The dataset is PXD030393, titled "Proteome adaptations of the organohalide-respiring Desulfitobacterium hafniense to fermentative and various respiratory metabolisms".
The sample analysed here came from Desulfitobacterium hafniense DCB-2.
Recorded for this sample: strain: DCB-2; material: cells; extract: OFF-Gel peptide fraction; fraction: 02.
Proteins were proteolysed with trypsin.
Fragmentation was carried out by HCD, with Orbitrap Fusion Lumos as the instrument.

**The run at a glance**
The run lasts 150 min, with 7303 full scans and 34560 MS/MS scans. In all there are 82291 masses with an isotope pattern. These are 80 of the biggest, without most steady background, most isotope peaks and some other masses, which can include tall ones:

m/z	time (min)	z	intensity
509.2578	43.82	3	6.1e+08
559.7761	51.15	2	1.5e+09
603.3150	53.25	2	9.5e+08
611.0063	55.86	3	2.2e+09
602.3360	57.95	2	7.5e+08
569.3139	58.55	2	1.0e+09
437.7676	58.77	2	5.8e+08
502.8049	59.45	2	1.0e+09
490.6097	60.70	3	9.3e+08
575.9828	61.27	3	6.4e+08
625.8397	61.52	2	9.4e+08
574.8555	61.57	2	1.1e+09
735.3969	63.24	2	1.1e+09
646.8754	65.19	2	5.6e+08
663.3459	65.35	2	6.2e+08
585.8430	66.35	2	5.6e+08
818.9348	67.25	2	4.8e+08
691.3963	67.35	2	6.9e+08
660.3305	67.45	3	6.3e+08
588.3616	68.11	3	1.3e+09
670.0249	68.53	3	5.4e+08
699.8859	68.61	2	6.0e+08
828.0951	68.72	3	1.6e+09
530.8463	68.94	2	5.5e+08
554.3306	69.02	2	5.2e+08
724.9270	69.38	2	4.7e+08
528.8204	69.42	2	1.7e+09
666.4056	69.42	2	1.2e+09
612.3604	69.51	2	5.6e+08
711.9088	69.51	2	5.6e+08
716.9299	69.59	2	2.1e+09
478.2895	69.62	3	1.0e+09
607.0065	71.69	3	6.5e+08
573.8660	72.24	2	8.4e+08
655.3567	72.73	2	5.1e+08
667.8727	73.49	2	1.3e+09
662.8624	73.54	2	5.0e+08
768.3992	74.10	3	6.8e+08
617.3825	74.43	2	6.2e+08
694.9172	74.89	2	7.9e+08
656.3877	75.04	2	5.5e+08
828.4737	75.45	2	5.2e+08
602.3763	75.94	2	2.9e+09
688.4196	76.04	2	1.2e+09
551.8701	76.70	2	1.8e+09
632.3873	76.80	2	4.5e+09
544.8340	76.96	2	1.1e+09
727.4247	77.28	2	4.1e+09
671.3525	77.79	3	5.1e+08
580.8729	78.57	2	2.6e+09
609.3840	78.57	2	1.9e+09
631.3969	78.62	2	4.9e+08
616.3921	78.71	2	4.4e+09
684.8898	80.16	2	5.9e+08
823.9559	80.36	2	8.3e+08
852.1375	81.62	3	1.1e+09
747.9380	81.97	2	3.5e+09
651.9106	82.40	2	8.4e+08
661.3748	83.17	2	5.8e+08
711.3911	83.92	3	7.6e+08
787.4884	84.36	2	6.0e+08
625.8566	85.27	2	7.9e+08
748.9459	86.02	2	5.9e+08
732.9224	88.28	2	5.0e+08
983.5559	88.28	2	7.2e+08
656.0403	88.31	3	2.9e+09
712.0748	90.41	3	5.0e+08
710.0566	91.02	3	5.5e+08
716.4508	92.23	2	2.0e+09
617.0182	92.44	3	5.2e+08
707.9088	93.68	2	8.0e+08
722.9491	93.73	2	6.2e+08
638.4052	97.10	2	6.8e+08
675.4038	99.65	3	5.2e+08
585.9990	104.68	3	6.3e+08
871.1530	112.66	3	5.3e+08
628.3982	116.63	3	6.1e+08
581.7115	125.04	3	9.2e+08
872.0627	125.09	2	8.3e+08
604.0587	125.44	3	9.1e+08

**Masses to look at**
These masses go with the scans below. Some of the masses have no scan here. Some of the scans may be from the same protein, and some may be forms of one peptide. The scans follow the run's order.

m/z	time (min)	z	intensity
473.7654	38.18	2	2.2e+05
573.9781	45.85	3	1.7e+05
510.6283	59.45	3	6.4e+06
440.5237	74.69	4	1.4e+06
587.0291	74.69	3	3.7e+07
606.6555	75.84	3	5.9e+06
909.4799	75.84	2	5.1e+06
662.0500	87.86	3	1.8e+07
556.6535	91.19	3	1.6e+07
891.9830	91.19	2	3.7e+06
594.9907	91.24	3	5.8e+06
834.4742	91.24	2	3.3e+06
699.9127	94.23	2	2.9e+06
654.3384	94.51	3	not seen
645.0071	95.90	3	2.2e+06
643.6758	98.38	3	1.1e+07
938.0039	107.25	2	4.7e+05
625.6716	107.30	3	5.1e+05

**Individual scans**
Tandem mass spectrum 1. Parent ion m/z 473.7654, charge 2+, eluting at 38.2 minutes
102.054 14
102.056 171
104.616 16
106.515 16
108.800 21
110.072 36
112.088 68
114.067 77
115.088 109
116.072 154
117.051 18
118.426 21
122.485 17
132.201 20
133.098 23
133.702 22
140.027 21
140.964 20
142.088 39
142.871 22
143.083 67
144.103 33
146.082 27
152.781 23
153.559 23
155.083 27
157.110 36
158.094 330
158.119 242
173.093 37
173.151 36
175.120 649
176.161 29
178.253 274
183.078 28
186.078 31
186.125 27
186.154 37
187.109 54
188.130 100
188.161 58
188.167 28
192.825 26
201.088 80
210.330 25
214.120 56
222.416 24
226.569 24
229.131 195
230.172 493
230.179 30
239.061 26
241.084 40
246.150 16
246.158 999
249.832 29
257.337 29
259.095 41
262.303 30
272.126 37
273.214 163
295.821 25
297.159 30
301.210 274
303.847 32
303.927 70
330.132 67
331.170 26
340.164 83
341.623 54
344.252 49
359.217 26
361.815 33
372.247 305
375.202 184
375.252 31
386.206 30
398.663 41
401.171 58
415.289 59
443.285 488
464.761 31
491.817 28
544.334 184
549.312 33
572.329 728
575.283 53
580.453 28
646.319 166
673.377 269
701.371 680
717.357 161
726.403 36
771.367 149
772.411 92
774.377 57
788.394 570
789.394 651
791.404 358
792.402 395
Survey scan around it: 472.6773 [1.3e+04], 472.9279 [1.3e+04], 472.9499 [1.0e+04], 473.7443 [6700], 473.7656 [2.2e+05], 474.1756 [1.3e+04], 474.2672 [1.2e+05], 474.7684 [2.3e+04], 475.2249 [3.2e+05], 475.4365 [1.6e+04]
Fragment assignments: 175.120 -> y1 +R; 246.158 -> y2 +A; 375.202 -> y3 +E; 575.283 -> y5 +AE; 646.319 -> y6 +A; 301.210 -> b1 +(+229.16)-A; 372.247 -> b2 +A; 443.285 -> b3 +A; 572.329 -> b4 +E; 701.371 -> b5 +E; 772.411 -> b6 +A; 157.110 -> y1-H2O; 158.094 -> y1-NH3; 229.131 -> y2-NH3; 273.214 -> a1; 344.252 -> a2; 415.289 -> a3; 544.334 -> a4; 673.377 -> a5; 464.761 -> p-H2O++; 115.088 -> AA-CO internal; 143.083 -> AA internal; 173.093 -> AE-CO internal; 183.078 -> AE-H2O internal; 201.088 -> AE internal; 241.084 -> EE-H2O internal; 259.095 -> EE internal; 272.126 -> AAE internal; 330.132 -> AEE internal; 401.171 -> AAEE internal; 102.056 -> imm. E; 112.088 -> imm. R-NH3; 230.172 -> intact tag
Likeliest peptide: (+229.16)-AAAEEAR 95%
Source protein: Cysteine--tRNA ligase (cysS, B8G1U2)

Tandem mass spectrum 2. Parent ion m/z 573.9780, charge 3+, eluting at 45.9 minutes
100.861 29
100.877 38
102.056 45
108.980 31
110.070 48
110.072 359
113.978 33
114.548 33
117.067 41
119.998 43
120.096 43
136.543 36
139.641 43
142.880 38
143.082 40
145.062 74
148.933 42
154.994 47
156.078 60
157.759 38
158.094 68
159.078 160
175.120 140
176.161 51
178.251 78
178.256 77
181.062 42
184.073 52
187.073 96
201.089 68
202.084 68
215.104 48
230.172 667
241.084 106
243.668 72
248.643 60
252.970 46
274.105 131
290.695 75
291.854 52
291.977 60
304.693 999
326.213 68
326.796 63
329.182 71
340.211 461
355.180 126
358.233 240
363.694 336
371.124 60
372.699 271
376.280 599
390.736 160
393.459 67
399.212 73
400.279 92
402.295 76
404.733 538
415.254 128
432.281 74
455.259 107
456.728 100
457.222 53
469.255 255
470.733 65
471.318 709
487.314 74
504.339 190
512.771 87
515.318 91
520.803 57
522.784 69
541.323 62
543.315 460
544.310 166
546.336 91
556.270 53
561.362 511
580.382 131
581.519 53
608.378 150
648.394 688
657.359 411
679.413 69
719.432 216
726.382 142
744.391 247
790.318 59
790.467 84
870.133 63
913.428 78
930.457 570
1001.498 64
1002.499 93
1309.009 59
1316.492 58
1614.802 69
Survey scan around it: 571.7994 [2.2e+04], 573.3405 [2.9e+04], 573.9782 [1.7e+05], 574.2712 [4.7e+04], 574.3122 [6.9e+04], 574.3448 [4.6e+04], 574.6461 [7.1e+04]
Fragment assignments: 376.280 -> y1 +K(+229.16); 504.339 -> y2 +Q; 561.362 -> y3 +G; 648.394 -> y4 +S; 719.432 -> y5 +A; 790.467 -> y6 +A; 358.233 -> b1 +(+229.16)-Q; 415.254 -> b2 +G; 543.315 -> b3 +Q; 657.359 -> b4 +N; 744.391 -> b5 +S; 930.457 -> b7 +AD; 1001.498 -> b8 +A; 487.314 -> y2-NH3; 726.382 -> b5-H2O; 913.428 -> b7-NH3; 515.318 -> a3; 274.105 -> SAD internal; 230.172 -> intact tag
Likeliest peptide: (+229.16)-QGQNSADAASGQK(+229.16) 99%
Source protein: Cysteine--tRNA ligase (cysS, B8G1U2)

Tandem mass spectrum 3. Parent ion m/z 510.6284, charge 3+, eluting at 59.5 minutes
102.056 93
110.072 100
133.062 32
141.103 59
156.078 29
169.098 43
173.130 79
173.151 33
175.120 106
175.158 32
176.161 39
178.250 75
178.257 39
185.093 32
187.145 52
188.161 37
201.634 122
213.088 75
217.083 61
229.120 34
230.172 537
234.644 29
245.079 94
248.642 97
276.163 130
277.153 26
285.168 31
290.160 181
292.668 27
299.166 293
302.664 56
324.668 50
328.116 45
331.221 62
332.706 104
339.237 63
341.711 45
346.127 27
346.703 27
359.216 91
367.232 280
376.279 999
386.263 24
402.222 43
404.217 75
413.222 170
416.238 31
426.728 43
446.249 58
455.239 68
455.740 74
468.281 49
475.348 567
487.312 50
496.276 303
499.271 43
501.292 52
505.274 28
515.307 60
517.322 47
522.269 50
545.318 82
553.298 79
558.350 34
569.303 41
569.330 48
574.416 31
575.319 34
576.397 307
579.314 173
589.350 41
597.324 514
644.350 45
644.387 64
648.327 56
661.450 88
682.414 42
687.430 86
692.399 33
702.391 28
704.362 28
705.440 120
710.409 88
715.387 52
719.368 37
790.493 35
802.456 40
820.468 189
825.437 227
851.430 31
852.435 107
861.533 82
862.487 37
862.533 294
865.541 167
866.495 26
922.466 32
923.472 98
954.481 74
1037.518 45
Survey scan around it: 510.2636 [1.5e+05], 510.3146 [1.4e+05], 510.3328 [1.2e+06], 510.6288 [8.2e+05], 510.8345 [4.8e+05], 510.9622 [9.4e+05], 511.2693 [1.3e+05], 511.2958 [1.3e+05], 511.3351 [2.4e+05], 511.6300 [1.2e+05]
Fragment assignments: 376.279 -> y1 +K(+229.16); 475.348 -> y2 +V; 576.397 -> y3 +T; 705.440 -> y4 +E; 820.468 -> y5 +D; 367.232 -> b1 +(+229.16)-H; 496.276 -> b2 +E; 248.642 -> b2++; 597.324 -> b3 +T; 299.166 -> b3++; 710.409 -> b4 +I; 825.437 -> b5 +D; 413.222 -> b5++; 954.481 -> b6 +E; 687.430 -> y4-H2O; 802.456 -> y5-H2O; 402.222 -> y5-NH3++; 579.314 -> b3-H2O; 290.160 -> b3-H2O++; 692.399 -> b4-H2O; 346.703 -> b4-H2O++; 404.217 -> b5-H2O++; 1037.518 -> b7-H2O; 339.237 -> a1; 468.281 -> a2; 569.330 -> a3; 682.414 -> a4; 217.083 -> DE-CO internal; 229.120 -> ID internal; 245.079 -> DE internal; 328.116 -> DET-H2O internal; 346.127 -> DET internal; 102.056 -> imm. E; 110.072 -> imm. H; 230.172 -> intact tag
Likeliest peptide: (+229.16)-HETIDETVK(+229.16) 99%
Source protein: Integral membrane protein (Dhaf_1382, B8G2C0)

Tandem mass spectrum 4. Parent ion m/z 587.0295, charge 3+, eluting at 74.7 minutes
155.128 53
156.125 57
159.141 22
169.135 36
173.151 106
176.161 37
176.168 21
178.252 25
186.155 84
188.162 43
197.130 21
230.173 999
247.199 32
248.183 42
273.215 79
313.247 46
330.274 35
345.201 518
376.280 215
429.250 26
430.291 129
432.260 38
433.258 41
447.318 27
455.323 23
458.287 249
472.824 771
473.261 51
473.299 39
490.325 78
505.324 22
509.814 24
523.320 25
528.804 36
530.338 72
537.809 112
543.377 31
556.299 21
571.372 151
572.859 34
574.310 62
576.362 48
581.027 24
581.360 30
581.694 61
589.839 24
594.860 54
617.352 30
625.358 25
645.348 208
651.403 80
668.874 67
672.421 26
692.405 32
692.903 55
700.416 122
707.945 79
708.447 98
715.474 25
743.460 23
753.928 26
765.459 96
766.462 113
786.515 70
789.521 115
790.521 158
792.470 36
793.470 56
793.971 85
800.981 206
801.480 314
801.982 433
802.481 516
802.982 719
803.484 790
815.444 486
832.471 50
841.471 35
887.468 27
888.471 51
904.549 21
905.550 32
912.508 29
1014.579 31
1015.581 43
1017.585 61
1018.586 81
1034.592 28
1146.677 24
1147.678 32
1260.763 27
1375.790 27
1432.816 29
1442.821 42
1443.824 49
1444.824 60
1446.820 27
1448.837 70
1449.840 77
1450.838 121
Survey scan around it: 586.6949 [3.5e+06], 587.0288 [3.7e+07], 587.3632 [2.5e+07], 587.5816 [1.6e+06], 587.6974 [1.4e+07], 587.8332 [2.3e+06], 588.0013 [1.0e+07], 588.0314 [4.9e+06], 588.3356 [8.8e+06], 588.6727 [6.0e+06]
Fragment assignments: 376.280 -> y1 +K(+229.16); 490.325 -> y2 +N; 472.824 -> y4++ +K(+229.16)P; 530.338 -> y5++ +D; 594.860 -> y6++ +E; 651.403 -> y7++ +L; 707.945 -> y8++ +I; 345.201 -> b1 +(+229.16)-D; 458.287 -> b2 +I; 571.372 -> b3 +L; 700.416 -> b4 +E; 815.444 -> b5 +D; 692.405 -> b8++ +K(+229.16)PN; 473.299 -> y2-NH3; 430.291 -> a2; 543.377 -> a3; 672.421 -> a4; 581.027 -> p-H2O+++; 581.360 -> p-NH3+++; 230.173 -> intact tag; 581.694 -> p-NH3+++ isotope; 692.903 -> b8++ isotope; 708.447 -> y8++ isotope
Likeliest peptide: (+229.16)-DILEDK(+229.16)PNK(+229.16) 98%
Source protein: Molybdopterin oxidoreductase (Dhaf_3471, B8FQ28)

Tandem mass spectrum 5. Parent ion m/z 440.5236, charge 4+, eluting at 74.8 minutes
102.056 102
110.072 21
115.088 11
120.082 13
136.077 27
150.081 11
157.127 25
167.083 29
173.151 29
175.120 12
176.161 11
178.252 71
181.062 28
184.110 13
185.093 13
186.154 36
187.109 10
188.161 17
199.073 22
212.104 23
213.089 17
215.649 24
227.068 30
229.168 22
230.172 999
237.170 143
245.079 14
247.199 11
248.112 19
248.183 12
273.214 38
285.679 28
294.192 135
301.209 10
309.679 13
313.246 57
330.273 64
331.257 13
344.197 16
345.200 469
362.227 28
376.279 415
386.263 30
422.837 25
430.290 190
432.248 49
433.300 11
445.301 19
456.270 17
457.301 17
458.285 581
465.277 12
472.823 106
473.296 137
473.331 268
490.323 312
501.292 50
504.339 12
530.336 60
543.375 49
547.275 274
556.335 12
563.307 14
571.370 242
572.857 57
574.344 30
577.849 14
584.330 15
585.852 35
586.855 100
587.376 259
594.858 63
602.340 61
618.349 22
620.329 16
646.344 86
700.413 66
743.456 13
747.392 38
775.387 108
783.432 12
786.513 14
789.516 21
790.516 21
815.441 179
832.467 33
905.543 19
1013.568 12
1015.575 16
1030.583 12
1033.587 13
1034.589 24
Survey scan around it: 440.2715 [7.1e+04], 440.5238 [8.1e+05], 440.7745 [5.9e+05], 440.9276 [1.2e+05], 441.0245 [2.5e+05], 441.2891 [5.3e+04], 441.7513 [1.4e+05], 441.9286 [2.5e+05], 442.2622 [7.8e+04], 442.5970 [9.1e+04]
Same neutral mass as scan 4, at another charge and at about the same time. Recurring here: scan 4's b3, b4, b5, y1, y2, y4++, y5++ and y6++.
Fragment assignments: 376.279 -> y1 +K(+229.16); 490.323 -> y2 +N; 587.376 -> y3 +P; 294.192 -> y3++; 472.823 -> y4++ +K(+229.16); 530.336 -> y5++ +D; 594.858 -> y6++ +E; 345.200 -> b1 +(+229.16)-D; 458.285 -> b2 +I; 571.370 -> b3 +L; 700.413 -> b4 +E; 815.441 -> b5 +D; 586.855 -> b6++ +K(+229.16); 473.296 -> y2-NH3; 285.679 -> y3-NH3++; 585.852 -> y6-H2O++; 577.849 -> b6-H2O++; 430.290 -> a2; 543.375 -> a3; 184.110 -> PN-CO internal; 212.104 -> PN internal; 227.068 -> ED-H2O internal; 245.079 -> ED internal; 584.330 -> EDK(+229.16)-H2O internal; 602.340 -> EDK(+229.16) internal; 102.056 -> imm. E; 230.172 -> intact tag
Likeliest peptide: (+229.16)-DILEDK(+229.16)PNK(+229.16) 99%
Source protein: Molybdopterin oxidoreductase (Dhaf_3471, B8FQ28)

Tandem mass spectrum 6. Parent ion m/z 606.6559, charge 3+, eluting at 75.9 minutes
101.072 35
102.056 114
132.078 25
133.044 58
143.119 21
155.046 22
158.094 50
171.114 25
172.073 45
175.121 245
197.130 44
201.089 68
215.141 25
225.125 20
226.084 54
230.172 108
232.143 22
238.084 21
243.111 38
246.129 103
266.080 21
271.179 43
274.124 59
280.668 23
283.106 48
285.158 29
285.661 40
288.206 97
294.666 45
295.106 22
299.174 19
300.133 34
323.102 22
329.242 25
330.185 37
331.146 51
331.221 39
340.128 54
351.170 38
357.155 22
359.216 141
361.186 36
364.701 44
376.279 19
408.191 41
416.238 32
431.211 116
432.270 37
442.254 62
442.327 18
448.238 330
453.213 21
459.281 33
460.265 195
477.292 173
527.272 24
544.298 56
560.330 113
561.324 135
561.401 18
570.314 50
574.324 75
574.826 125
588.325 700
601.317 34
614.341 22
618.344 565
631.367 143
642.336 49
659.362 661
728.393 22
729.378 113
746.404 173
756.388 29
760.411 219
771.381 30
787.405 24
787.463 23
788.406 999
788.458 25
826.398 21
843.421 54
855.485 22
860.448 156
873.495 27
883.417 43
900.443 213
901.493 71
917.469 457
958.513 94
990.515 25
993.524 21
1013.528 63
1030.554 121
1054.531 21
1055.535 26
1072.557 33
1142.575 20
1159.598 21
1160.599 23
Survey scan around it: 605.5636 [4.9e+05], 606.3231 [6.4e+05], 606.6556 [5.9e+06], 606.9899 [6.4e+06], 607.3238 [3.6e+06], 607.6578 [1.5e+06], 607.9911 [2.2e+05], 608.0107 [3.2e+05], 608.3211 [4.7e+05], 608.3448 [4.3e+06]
Fragment assignments: 175.121 -> y1 +R; 288.206 -> y2 +L; 448.238 -> y3 +C(+57.02); 561.324 -> y4 +I; 618.344 -> y5 +G; 746.404 -> y6 +Q; 860.448 -> y7 +N; 917.469 -> y8 +G; 1030.554 -> y9 +L; 1159.598 -> y10 +E; 359.216 -> b1 +(+229.16)-E; 460.265 -> b2 +T; 588.325 -> b3 +Q; 659.362 -> b4 +A; 788.406 -> b5 +E; 901.493 -> b6 +L; 958.513 -> b7 +G; 1072.557 -> b8 +N; 158.094 -> y1-NH3; 271.179 -> y2-NH3; 431.211 -> y3-NH3; 544.298 -> y4-NH3; 601.317 -> y5-NH3; 729.378 -> y6-NH3; 843.421 -> y7-NH3; 900.443 -> y8-NH3; 1013.528 -> y9-NH3; 1142.575 -> y10-NH3; 442.254 -> b2-H2O; 570.314 -> b3-H2O; 642.336 -> b4-NH3; 771.381 -> b5-NH3; 1055.535 -> b8-NH3; 331.221 -> a1; 432.270 -> a2; 560.330 -> a3; 631.367 -> a4; 760.411 -> a5; 873.495 -> a6; 143.119 -> LG-CO internal; 171.114 -> LG internal; 172.073 -> GN internal; 201.089 -> AE internal; 243.111 -> NQ internal; 246.129 -> IC(+57.02)-CO internal; 274.124 -> IC(+57.02) internal; 285.158 -> LGN internal; 299.174 -> QGI internal; 300.133 -> GNQ internal; 331.146 -> GIC(+57.02) internal; 357.155 -> GNQG internal; 101.072 -> imm. Q; 102.056 -> imm. E; 133.044 -> imm. C(cam); 230.172 -> intact tag; 1160.599 -> y10 isotope
Likeliest peptide: (+229.16)-ETQAELGNQGIC(+57.02)LR 99%
Source protein: Molybdopterin oxidoreductase (Dhaf_3471, B8FQ28)

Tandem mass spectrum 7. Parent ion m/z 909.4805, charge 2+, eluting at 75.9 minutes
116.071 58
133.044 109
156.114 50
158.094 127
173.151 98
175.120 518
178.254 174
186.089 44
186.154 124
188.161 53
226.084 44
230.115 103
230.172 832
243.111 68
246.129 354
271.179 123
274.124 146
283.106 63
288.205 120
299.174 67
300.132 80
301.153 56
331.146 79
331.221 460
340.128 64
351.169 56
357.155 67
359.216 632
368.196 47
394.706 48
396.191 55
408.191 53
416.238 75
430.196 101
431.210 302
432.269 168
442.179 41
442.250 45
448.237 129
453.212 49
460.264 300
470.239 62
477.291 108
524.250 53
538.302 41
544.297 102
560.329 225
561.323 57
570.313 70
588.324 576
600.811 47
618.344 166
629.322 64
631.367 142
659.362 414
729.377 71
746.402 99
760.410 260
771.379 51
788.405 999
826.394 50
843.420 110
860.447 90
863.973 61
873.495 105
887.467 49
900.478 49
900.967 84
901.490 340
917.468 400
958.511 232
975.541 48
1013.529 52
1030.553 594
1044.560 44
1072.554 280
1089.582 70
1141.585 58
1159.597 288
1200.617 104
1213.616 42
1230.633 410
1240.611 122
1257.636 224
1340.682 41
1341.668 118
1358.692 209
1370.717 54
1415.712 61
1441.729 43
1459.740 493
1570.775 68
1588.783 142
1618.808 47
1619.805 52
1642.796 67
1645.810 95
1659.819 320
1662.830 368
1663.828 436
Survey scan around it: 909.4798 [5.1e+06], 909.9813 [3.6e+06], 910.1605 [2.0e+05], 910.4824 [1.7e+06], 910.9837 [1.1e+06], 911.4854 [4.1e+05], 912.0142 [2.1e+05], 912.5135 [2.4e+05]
The same neutral mass as scan 6, at another charge and at about the same time. Recurring here: that scan's y3, y4, y5, y6, y7, y8, y9 and y10.
Fragment assignments: 175.120 -> y1 +R; 288.205 -> y2 +L; 448.237 -> y3 +C(+57.02); 561.323 -> y4 +I; 618.344 -> y5 +G; 746.402 -> y6 +Q; 860.447 -> y7 +N; 917.468 -> y8 +G; 1030.553 -> y9 +L; 1159.597 -> y10 +E; 1230.633 -> y11 +A; 1358.692 -> y12 +Q; 1459.740 -> y13 +T; 359.216 -> b1 +(+229.16)-E; 460.264 -> b2 +T; 588.324 -> b3 +Q; 659.362 -> b4 +A; 788.405 -> b5 +E; 901.490 -> b6 +L; 958.511 -> b7 +G; 1072.554 -> b8 +N; 1200.617 -> b9 +Q; 1257.636 -> b10 +G; 1370.717 -> b11 +I; 158.094 -> y1-NH3; 271.179 -> y2-NH3; 431.210 -> y3-NH3; 544.297 -> y4-NH3; 729.377 -> y6-NH3; 843.420 -> y7-NH3; 1013.529 -> y9-NH3; 1141.585 -> y10-H2O; 1213.616 -> y11-NH3; 1340.682 -> y12-H2O; 1341.668 -> y12-NH3; 1441.729 -> y13-H2O; 442.250 -> b2-H2O; 570.313 -> b3-H2O; 771.379 -> b5-NH3; 1240.611 -> b10-NH3; 331.221 -> a1; 432.269 -> a2; 560.329 -> a3; 631.367 -> a4; 760.410 -> a5; 873.495 -> a6; 1044.560 -> a8; 900.478 -> p-H2O++; 900.967 -> p-NH3++; 186.089 -> QG internal; 230.115 -> TQ internal; 243.111 -> NQ internal; 246.129 -> IC(+57.02)-CO internal; 274.124 -> IC(+57.02) internal; 299.174 -> QGI internal; 300.132 -> GNQ internal; 301.153 -> TQA internal; 331.146 -> GIC(+57.02) internal; 357.155 -> GNQG internal; 430.196 -> TQAE internal; 133.044 -> imm. C(cam); 230.172 -> intact tag
Likeliest peptide: (+229.16)-ETQAELGNQGIC(+57.02)LR 99%
Source protein: Molybdopterin oxidoreductase (Dhaf_3471, B8FQ28)

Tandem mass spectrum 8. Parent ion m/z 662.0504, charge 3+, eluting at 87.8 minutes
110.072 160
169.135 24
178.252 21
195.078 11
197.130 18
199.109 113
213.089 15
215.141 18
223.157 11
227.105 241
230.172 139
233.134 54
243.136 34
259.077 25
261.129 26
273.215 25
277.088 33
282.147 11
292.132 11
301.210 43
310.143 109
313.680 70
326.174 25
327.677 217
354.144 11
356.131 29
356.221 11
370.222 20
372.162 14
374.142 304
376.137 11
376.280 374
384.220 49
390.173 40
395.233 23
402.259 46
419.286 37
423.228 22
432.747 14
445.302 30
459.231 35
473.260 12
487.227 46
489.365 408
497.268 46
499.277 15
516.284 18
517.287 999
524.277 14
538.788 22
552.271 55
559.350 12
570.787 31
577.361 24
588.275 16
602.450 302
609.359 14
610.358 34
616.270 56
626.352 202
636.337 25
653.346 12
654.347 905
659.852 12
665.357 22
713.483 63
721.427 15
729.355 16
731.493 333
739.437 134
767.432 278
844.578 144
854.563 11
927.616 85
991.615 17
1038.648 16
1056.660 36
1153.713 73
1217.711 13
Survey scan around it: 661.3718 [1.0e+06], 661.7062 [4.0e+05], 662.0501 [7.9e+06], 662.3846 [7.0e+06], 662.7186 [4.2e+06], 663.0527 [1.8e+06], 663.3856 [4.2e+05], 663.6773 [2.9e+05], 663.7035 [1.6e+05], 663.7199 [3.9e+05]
Fragment assignments: 376.280 -> y1 +K(+229.16); 489.365 -> y2 +I; 602.450 -> y3 +I; 731.493 -> y4 +E; 844.578 -> y5 +I; 991.615 -> y6 +M(+15.99); 1217.711 -> y8 +PE; 609.359 -> y8++; 301.210 -> b1 +(+229.16)-A; 402.259 -> b2 +T; 517.287 -> b3 +D; 654.347 -> b4 +H; 327.677 -> b4++; 767.432 -> b5 +I; 384.220 -> b5++; 432.747 -> b6++ +P; 497.268 -> b7++ +E; 570.787 -> b8++ +M(+15.99); 713.483 -> y4-H2O; 927.616 -> y6-CH4SO; 1056.660 -> y7-CH4SO; 1153.713 -> y8-CH4SO; 577.361 -> y8-CH4SO++; 499.277 -> b3-H2O; 636.337 -> b4-H2O; 273.215 -> a1; 626.352 -> a4; 739.437 -> a5; 199.109 -> PE-CO internal; 215.141 -> IE-CO internal; 227.105 -> PE internal; 233.134 -> M(+15.99)I-CO internal; 243.136 -> IE internal; 259.077 -> EM(+15.99)-H2O internal; 261.129 -> M(+15.99)I internal; 277.088 -> EM(+15.99) internal; 354.144 -> TDH internal; 356.131 -> PEM(+15.99)-H2O internal; 356.221 -> IEI internal; 372.162 -> EM(+15.99)I-H2O internal; 374.142 -> PEM(+15.99) internal; 390.173 -> EM(+15.99)I internal; 487.227 -> IPEM(+15.99) internal; 616.270 -> PEM(+15.99)IE internal; 729.355 -> PEM(+15.99)IEI internal; 110.072 -> imm. H; 230.172 -> intact tag
Likeliest peptide: (+229.16)-ATDHIPEM(+15.99)IEIIK(+229.16) 99%
Source protein: Cysteine--tRNA ligase (cysS, B8G1U2)

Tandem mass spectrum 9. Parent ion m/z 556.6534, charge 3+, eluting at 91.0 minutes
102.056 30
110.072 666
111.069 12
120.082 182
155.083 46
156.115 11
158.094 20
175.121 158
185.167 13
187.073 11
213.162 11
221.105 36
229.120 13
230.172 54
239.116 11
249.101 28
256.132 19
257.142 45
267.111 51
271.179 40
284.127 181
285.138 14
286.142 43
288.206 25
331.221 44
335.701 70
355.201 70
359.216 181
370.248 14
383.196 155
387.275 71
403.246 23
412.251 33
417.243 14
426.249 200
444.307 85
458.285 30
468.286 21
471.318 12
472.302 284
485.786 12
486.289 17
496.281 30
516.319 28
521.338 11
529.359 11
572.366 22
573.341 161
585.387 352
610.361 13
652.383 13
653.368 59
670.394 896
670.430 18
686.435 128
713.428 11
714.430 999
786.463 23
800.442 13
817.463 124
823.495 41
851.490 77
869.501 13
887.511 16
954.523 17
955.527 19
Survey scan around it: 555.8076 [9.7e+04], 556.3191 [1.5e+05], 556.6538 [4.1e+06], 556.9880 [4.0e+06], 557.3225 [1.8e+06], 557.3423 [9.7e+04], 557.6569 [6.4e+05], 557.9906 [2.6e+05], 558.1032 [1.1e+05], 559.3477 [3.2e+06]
Fragment assignments: 175.121 -> y1 +R; 288.206 -> y2 +I; 387.275 -> y3 +V; 516.319 -> y4 +E; 573.341 -> y5 +G; 670.394 -> y6 +P; 335.701 -> y6++; 817.463 -> y7 +F; 954.523 -> y8 +H; 359.216 -> b1 +(+229.16)-E; 472.302 -> b2 +I; 585.387 -> b3 +L; 714.430 -> b4 +E; 851.490 -> b5 +H; 426.249 -> b5++; 158.094 -> y1-NH3; 271.179 -> y2-NH3; 370.248 -> y3-NH3; 652.383 -> y6-H2O; 653.368 -> y6-NH3; 800.442 -> y7-NH3; 417.243 -> b5-H2O++; 331.221 -> a1; 444.307 -> a2; 686.435 -> a4; 823.495 -> a5; 155.083 -> PG internal; 185.167 -> VI-CO internal; 187.073 -> GE internal; 213.162 -> VI internal; 229.120 -> EV internal; 239.116 -> EH-CO internal; 249.101 -> EH-H2O internal; 257.142 -> HF-CO internal; 267.111 -> EH internal; 284.127 -> PGE internal; 285.138 -> HF internal; 286.142 -> GEV internal; 383.196 -> PGEV internal; 496.281 -> PGEVI internal; 102.056 -> imm. E; 110.072 -> imm. H; 120.082 -> imm. F; 230.172 -> intact tag; 955.527 -> y8 isotope
Likeliest peptide: (+229.16)-EILEHFPGEVIR 99%
Source protein: Cysteine--tRNA ligase (cysS, B8G1U2)

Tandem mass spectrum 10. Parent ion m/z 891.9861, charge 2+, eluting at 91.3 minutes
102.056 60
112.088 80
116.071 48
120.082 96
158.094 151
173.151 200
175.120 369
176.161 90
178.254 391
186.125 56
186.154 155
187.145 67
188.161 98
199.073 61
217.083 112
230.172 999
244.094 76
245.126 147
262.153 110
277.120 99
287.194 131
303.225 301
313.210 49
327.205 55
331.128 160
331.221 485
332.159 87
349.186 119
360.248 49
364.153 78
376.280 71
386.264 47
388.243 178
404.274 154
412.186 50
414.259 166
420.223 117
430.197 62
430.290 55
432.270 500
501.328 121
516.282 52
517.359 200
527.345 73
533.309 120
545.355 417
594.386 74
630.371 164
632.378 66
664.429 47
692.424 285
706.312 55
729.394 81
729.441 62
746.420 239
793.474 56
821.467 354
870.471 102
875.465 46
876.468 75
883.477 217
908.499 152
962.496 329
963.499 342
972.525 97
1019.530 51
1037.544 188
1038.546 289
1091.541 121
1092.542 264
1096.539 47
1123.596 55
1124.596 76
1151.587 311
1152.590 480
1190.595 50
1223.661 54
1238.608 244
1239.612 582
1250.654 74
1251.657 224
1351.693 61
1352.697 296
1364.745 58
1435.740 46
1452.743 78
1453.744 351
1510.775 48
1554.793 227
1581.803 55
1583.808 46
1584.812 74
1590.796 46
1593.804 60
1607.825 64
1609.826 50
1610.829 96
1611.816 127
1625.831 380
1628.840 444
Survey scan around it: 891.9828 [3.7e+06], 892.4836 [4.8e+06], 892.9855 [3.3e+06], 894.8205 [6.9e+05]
Fragment assignments: 175.120 -> y1 +R; 262.153 -> y2 +S; 349.186 -> y3 +S; 420.223 -> y4 +A; 533.309 -> y5 +L; 632.378 -> y6 +V; 746.420 -> y7 +N; 875.465 -> y8 +E; 962.496 -> y9 +S; 1091.541 -> y10 +E; 1238.608 -> y11 +F; 1351.693 -> y12 +I; 1452.743 -> y13 +T; 331.221 -> b1 +(+229.16)-T; 432.270 -> b2 +T; 545.355 -> b3 +I; 692.424 -> b4 +F; 821.467 -> b5 +E; 908.499 -> b6 +S; 1037.544 -> b7 +E; 1151.587 -> b8 +N; 1250.654 -> b9 +V; 158.094 -> y1-NH3; 245.126 -> y2-NH3; 332.159 -> y3-NH3; 516.282 -> y5-NH3; 729.394 -> y7-NH3; 414.259 -> b2-H2O; 527.345 -> b3-H2O; 1019.530 -> b7-H2O; 303.225 -> a1; 404.274 -> a2; 517.359 -> a3; 664.429 -> a4; 793.474 -> a5; 1123.596 -> a8; 199.073 -> ES-H2O internal; 217.083 -> ES internal; 244.094 -> EN internal; 277.120 -> FE internal; 327.205 -> NVL internal; 331.128 -> SEN internal; 364.153 -> FES internal; 430.197 -> SENV internal; 102.056 -> imm. E; 112.088 -> imm. R-NH3; 120.082 -> imm. F; 230.172 -> intact tag; 963.499 -> y9 isotope; 1124.596 -> a8 isotope
Likeliest peptide: (+229.16)-TTIFESENVLASSR 99%
Source protein: Molybdopterin oxidoreductase (Dhaf_3471, B8FQ28)

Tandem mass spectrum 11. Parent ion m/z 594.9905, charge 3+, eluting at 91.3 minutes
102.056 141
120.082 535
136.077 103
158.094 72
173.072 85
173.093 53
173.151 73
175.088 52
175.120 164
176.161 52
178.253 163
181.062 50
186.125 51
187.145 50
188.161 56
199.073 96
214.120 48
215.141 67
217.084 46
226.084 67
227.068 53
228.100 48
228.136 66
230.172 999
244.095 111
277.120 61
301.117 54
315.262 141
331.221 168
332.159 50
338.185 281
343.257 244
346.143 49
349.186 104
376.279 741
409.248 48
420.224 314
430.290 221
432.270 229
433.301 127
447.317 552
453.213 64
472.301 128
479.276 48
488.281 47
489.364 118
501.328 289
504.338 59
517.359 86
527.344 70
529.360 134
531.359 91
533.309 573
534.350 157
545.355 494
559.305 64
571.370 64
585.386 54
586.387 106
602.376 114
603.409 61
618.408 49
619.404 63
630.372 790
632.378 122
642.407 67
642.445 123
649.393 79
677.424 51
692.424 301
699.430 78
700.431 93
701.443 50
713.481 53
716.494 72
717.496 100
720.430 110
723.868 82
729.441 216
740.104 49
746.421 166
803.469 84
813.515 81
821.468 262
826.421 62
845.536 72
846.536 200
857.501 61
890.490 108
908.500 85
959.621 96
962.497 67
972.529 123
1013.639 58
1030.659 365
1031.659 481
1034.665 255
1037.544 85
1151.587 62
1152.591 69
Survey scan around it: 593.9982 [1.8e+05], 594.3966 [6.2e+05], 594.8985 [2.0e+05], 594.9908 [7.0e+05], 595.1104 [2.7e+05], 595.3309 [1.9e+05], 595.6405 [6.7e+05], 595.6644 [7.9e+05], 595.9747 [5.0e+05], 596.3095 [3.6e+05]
The same neutral mass as scan 10, at another charge and at about the same time. Recurring here: scan 10's b8, y1, y3, y4, y5, y6, y7 and y9.
Fragment assignments: 175.120 -> y1 +R; 349.186 -> y3 +SS; 420.224 -> y4 +A; 533.309 -> y5 +L; 632.378 -> y6 +V; 746.421 -> y7 +N; 962.497 -> y9 +SE; 331.221 -> b1 +(+229.16)-T; 432.270 -> b2 +T; 545.355 -> b3 +I; 692.424 -> b4 +F; 821.468 -> b5 +E; 908.500 -> b6 +S; 1037.544 -> b7 +E; 1151.587 -> b8 +N; 158.094 -> y1-NH3; 332.159 -> y3-NH3; 527.344 -> b3-H2O; 890.490 -> b6-H2O; 517.359 -> a3; 102.056 -> imm. E; 120.082 -> imm. F; 230.172 -> intact tag; 1152.591 -> b8 isotope
Likeliest peptide: (+229.16)-TTIFESENVLASSR 99%
Source protein: Molybdopterin oxidoreductase (Dhaf_3471, B8FQ28)

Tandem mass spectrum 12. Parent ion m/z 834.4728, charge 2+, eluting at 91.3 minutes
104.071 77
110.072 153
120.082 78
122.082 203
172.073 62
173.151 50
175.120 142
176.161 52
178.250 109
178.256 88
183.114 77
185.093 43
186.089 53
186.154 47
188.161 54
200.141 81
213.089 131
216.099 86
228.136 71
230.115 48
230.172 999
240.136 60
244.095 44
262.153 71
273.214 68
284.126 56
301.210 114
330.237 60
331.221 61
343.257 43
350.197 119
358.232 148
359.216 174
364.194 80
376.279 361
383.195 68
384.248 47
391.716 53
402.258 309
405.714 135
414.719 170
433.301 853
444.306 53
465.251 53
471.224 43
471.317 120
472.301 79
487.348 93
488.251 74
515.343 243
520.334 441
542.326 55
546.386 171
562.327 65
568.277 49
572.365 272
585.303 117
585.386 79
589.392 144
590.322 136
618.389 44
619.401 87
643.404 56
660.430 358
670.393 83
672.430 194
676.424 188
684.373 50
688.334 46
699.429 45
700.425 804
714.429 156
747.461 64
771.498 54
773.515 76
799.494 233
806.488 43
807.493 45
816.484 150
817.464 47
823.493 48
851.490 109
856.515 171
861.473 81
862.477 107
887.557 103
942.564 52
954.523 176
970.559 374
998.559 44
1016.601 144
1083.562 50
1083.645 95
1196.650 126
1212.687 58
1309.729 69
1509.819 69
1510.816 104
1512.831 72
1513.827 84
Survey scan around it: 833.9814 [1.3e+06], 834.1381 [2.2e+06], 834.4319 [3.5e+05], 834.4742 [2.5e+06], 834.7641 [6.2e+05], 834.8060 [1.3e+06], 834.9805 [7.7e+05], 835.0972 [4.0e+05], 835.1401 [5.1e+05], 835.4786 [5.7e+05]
Same neutral mass as scan 9, in a different charge state and at about the same time. Recurring here: scan 9's b2, b3, b4, b5, y1, y6, y7 and y8.
Fragment assignments: 175.120 -> y1 +R; 670.393 -> y6; 817.464 -> y7 +F; 954.523 -> y8 +H; 1083.562 -> y9 +E; 1196.650 -> y10 +L; 1309.729 -> y11 +I; 359.216 -> b1 +(+229.16)-E; 472.301 -> b2 +I; 585.386 -> b3 +L; 714.429 -> b4 +E; 851.490 -> b5 +H; 998.559 -> b6 +F; 590.322 -> y10-NH3++; 331.221 -> a1; 444.306 -> a2; 823.493 -> a5; 970.559 -> a6; 110.072 -> imm. H; 120.082 -> imm. F; 230.172 -> intact tag
Likeliest peptide: (+229.16)-EILEHFPGEVIR 90%
Source protein: Cysteine--tRNA ligase (cysS, B8G1U2)

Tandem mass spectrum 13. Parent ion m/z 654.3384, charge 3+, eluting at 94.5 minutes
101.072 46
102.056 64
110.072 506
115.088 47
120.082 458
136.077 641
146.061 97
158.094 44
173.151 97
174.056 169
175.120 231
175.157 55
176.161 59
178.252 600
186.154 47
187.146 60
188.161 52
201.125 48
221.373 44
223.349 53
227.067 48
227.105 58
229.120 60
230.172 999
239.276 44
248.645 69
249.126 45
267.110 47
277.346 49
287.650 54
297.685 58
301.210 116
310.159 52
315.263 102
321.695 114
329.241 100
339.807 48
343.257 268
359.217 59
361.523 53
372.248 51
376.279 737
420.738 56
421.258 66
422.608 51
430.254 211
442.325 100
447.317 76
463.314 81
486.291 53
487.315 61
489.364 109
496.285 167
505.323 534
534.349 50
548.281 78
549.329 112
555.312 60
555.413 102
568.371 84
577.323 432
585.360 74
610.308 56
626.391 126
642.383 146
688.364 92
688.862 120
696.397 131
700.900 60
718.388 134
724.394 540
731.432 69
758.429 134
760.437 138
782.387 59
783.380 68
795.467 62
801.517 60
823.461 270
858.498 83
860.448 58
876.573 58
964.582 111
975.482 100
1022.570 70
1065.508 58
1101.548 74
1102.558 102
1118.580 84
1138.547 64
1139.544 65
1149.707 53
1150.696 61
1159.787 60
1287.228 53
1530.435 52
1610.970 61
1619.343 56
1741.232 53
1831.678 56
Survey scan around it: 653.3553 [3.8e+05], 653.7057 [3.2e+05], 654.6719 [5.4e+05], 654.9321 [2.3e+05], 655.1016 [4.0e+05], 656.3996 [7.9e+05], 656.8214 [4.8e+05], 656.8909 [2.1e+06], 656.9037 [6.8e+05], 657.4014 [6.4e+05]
Fragment assignments: 376.279 -> y1 +K(+229.16); 505.323 -> y2 +E; 642.383 -> y3 +H; 321.695 -> y3++; 860.448 -> y4 +W(+31.99); 975.482 -> y5 +D; 1138.547 -> y6 +Y; 301.210 -> b1 +(+229.16)-A; 430.254 -> b2 +E; 577.323 -> b3 +F; 724.394 -> b4 +F; 823.461 -> b5 +V; 1101.548 -> b7 +YD; 487.315 -> y2-H2O; 610.308 -> y7-H2O++; 549.329 -> a3; 696.397 -> a4; 795.467 -> a5; 267.110 -> HE internal; 102.056 -> imm. E; 110.072 -> imm. H; 120.082 -> imm. F; 136.077 -> imm. Y; 230.172 -> intact tag; 1102.558 -> b7 isotope; 1139.544 -> y6 isotope
Likeliest peptide: (+229.16)-AEFFVYDW(+31.99)HEK(+229.16) 90%
Source protein: Molybdopterin oxidoreductase (Dhaf_3471, B8FQ28)

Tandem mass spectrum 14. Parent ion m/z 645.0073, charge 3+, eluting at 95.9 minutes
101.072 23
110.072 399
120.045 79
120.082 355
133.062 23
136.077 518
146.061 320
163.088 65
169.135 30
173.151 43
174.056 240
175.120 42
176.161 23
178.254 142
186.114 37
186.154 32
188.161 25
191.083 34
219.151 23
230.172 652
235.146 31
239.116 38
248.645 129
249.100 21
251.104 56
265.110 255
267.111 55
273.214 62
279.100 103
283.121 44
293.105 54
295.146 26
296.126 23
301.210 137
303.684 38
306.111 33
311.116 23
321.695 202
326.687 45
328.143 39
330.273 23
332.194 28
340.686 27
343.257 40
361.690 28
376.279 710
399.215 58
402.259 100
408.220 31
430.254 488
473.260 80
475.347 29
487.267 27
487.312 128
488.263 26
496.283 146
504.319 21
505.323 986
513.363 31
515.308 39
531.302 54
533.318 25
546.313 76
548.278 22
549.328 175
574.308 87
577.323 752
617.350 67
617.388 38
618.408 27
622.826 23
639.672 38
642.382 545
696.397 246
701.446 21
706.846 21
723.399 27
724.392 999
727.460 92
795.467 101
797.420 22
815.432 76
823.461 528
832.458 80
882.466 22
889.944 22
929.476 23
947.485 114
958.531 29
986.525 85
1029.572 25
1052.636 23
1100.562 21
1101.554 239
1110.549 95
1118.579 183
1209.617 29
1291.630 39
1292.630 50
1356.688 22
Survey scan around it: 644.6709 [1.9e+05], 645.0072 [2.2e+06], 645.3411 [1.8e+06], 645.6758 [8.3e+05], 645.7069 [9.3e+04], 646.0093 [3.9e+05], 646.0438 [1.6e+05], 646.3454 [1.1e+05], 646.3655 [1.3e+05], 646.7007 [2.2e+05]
Relative to scan 13, the neutral mass is about 27.99 Da lighter. Shared peaks include that scan's b3, b4, b5, b7, y1, y2, y3 and y3++. Shifted by that mass: scan 13's y4 to 832.458, y5 to 947.485, y6 to 1110.549.
Fragment assignments: 376.279 -> y1 +K(+229.16); 505.323 -> y2 +E; 642.382 -> y3 +H; 321.695 -> y3++; 832.458 -> y4 +W(+3.99); 947.485 -> y5 +D; 1110.549 -> y6 +Y; 1209.617 -> y7 +V; 1356.688 -> y8 +F; 301.210 -> b1 +(+229.16)-A; 430.254 -> b2 +E; 577.323 -> b3 +F; 724.392 -> b4 +F; 823.461 -> b5 +V; 986.525 -> b6 +Y; 1101.554 -> b7 +D; 1291.630 -> b8 +W(+3.99); 487.312 -> y2-H2O; 815.432 -> y4-NH3; 408.220 -> y4-NH3++; 929.476 -> y5-H2O; 273.214 -> a1; 402.259 -> a2; 549.328 -> a3; 696.397 -> a4; 795.467 -> a5; 958.531 -> a6; 239.116 -> HE-CO internal; 249.100 -> HE-H2O internal; 251.104 -> YD-CO internal; 267.111 -> HE internal; 279.100 -> YD internal; 295.146 -> FF internal; 306.111 -> DW(+3.99) internal; 328.143 -> W(+3.99)H internal; 110.072 -> imm. H; 120.082 -> imm. F; 136.077 -> imm. Y; 230.172 -> intact tag; 1292.630 -> b8 isotope
Likeliest peptide: (+229.16)-AEFFVYDW(+3.99)HEK(+229.16) 90%
Source protein: Molybdopterin oxidoreductase (Dhaf_3471, B8FQ28)

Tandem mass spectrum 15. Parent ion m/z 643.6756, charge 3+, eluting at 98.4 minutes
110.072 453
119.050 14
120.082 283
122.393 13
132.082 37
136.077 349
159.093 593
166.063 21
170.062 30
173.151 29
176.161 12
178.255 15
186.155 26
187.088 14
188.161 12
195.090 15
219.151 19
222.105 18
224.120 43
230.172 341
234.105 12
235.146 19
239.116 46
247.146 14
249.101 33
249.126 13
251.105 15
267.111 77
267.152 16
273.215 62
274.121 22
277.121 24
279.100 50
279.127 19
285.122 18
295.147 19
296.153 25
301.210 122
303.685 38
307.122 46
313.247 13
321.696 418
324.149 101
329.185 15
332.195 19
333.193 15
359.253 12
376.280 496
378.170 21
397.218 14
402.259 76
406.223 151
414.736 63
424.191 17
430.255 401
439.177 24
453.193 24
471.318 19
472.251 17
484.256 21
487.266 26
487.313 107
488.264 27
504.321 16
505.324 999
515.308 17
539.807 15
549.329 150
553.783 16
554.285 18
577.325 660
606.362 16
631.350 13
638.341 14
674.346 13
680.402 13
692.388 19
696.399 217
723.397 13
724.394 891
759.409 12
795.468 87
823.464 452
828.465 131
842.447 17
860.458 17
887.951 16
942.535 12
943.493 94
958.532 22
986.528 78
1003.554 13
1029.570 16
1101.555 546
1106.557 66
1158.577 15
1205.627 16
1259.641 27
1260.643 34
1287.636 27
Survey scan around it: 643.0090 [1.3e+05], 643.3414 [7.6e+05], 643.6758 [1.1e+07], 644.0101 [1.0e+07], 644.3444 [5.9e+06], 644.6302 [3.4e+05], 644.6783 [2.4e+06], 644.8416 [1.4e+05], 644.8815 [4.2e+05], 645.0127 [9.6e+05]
Relative to scan 14, the neutral mass is about 4.00 Da lighter. Shared peaks include scan 14's b3, b4, b5, b6, b7, y1, y2 and y3++. Shifted by that mass: that scan's b8 to 1287.636, y4 to 828.465, y5 to 943.493, y6 to 1106.557, y7 to 1205.627.
Fragment assignments: 376.280 -> y1 +K(+229.16); 505.324 -> y2 +E; 321.696 -> y3++ +H; 828.465 -> y4 +W; 414.736 -> y4++; 943.493 -> y5 +D; 472.251 -> y5++; 1106.557 -> y6 +Y; 553.783 -> y6++; 1205.627 -> y7 +V; 301.210 -> b1 +(+229.16)-A; 430.255 -> b2 +E; 577.325 -> b3 +F; 724.394 -> b4 +F; 823.464 -> b5 +V; 986.528 -> b6 +Y; 1101.555 -> b7 +D; 1287.636 -> b8 +W; 359.253 -> y1-NH3; 487.313 -> y2-H2O; 406.223 -> y4-NH3++; 273.215 -> a1; 402.259 -> a2; 549.329 -> a3; 696.399 -> a4; 795.468 -> a5; 958.532 -> a6; 1259.641 -> a8; 219.151 -> FV-CO internal; 239.116 -> HE-CO internal; 247.146 -> FV internal; 249.101 -> HE-H2O internal; 249.126 -> EF-CO internal; 251.105 -> YD-CO internal; 267.111 -> HE internal; 267.152 -> FF-CO internal; 277.121 -> EF internal; 279.100 -> YD internal; 295.147 -> FF internal; 296.153 -> WH-CO internal; 324.149 -> WH internal; 378.170 -> VYD internal; 424.191 -> EFF internal; 439.177 -> DWH internal; 453.193 -> WHE internal; 110.072 -> imm. H; 120.082 -> imm. F; 136.077 -> imm. Y; 159.093 -> imm. W; 230.172 -> intact tag; 554.285 -> y6++ isotope; 1260.643 -> a8 isotope
Likeliest peptide: (+229.16)-AEFFVYDWHEK(+229.16) 99%
Source protein: Molybdopterin oxidoreductase (Dhaf_3471, B8FQ28)

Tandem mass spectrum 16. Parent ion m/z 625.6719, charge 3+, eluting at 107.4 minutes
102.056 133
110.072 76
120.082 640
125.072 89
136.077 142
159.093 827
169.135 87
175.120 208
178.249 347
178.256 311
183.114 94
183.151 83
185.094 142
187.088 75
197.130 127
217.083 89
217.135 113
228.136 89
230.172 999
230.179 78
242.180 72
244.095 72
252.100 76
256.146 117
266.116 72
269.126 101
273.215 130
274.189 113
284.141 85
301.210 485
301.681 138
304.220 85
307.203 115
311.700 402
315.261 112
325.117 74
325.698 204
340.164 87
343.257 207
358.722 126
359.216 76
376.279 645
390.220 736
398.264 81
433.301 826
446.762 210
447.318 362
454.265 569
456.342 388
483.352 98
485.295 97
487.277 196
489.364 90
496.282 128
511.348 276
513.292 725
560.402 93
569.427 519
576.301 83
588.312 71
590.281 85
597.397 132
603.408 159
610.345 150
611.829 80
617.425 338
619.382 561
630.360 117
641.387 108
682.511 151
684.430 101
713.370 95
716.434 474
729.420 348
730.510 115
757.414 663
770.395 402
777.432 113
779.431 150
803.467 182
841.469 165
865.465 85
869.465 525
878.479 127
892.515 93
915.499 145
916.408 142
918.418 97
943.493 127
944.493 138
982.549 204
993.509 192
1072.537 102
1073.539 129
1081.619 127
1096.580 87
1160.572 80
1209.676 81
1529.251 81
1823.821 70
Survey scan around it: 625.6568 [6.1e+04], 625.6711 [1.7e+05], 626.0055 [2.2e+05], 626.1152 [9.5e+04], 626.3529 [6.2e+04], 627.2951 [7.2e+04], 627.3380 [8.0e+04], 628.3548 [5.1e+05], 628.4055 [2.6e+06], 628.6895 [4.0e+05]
Fragment assignments: 376.279 -> y1 +K(+229.16); 433.301 -> y2 +G; 619.382 -> y3 +W; 716.434 -> y4 +P; 358.722 -> y4++; 803.467 -> y5 +S; 513.292 -> b3 +(+229.16)-PGE; 610.345 -> b4 +P; 757.414 -> b5 +F; 943.493 -> b6 +W; 1072.537 -> b7 +E; 301.681 -> y3-NH3++; 485.295 -> a3; 729.420 -> a5; 915.499 -> a6; 102.056 -> imm. E; 120.082 -> imm. F; 159.093 -> imm. W; 230.172 -> intact tag; 944.493 -> b6 isotope; 1073.539 -> b7 isotope
Likeliest peptide: (+229.16)-PGEPFWESPWGK(+229.16) 99%
Source protein: Cysteine--tRNA ligase (cysS, B8G1U2)

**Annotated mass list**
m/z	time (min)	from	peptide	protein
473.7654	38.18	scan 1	(+229.16)-AAAEEAR	cysS
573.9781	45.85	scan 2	(+229.16)-QGQNSADAASGQK(+229.16)	cysS
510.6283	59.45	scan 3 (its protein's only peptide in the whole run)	(+229.16)-HETIDETVK(+229.16)	Integral membrane protein (B8G2C0) (rests on one peptide)
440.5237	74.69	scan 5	(+229.16)-DILEDK(+229.16)PNK(+229.16)	Molybdopterin oxidoreductase (B8FQ28)
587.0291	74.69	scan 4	(+229.16)-DILEDK(+229.16)PNK(+229.16)	Molybdopterin oxidoreductase (B8FQ28)
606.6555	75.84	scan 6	(+229.16)-ETQAELGNQGIC(+57.02)LR	Molybdopterin oxidoreductase (B8FQ28)
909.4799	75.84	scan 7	(+229.16)-ETQAELGNQGIC(+57.02)LR	Molybdopterin oxidoreductase (B8FQ28)
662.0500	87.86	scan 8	(+229.16)-ATDHIPEM(+15.99)IEIIK(+229.16)	cysS
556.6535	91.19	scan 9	(+229.16)-EILEHFPGEVIR	cysS
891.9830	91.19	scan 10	(+229.16)-TTIFESENVLASSR	Molybdopterin oxidoreductase (B8FQ28)
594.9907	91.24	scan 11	(+229.16)-TTIFESENVLASSR	Molybdopterin oxidoreductase (B8FQ28)
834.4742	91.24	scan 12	(+229.16)-EILEHFPGEVIR	cysS
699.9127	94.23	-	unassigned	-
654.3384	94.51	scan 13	(+229.16)-AEFFVYDW(+31.99)HEK(+229.16)	Molybdopterin oxidoreductase (B8FQ28)
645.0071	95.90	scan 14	(+229.16)-AEFFVYDW(+3.99)HEK(+229.16)	Molybdopterin oxidoreductase (B8FQ28)
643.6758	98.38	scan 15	(+229.16)-AEFFVYDWHEK(+229.16)	Molybdopterin oxidoreductase (B8FQ28)
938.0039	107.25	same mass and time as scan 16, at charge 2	(+229.16)-PGEPFWESPWGK(+229.16)	cysS
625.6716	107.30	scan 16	(+229.16)-PGEPFWESPWGK(+229.16)	cysS

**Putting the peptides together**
- Scans 1, 2, 8, 9, 12 and 16: 5 peptides of Cysteine--tRNA ligase (cysS, B8G1U2). These scans cover residues 115-127, 189-200, 280-291, 334-346 and 349-355 of its 477 residues.
- Scans 4, 5, 6, 7, 10, 11, 13, 14 and 15: 4 peptides of Molybdopterin oxidoreductase (Dhaf_3471, B8FQ28). These scans cover residues 138-151, 466-474, 526-539 and 626-636 of its 778 residues.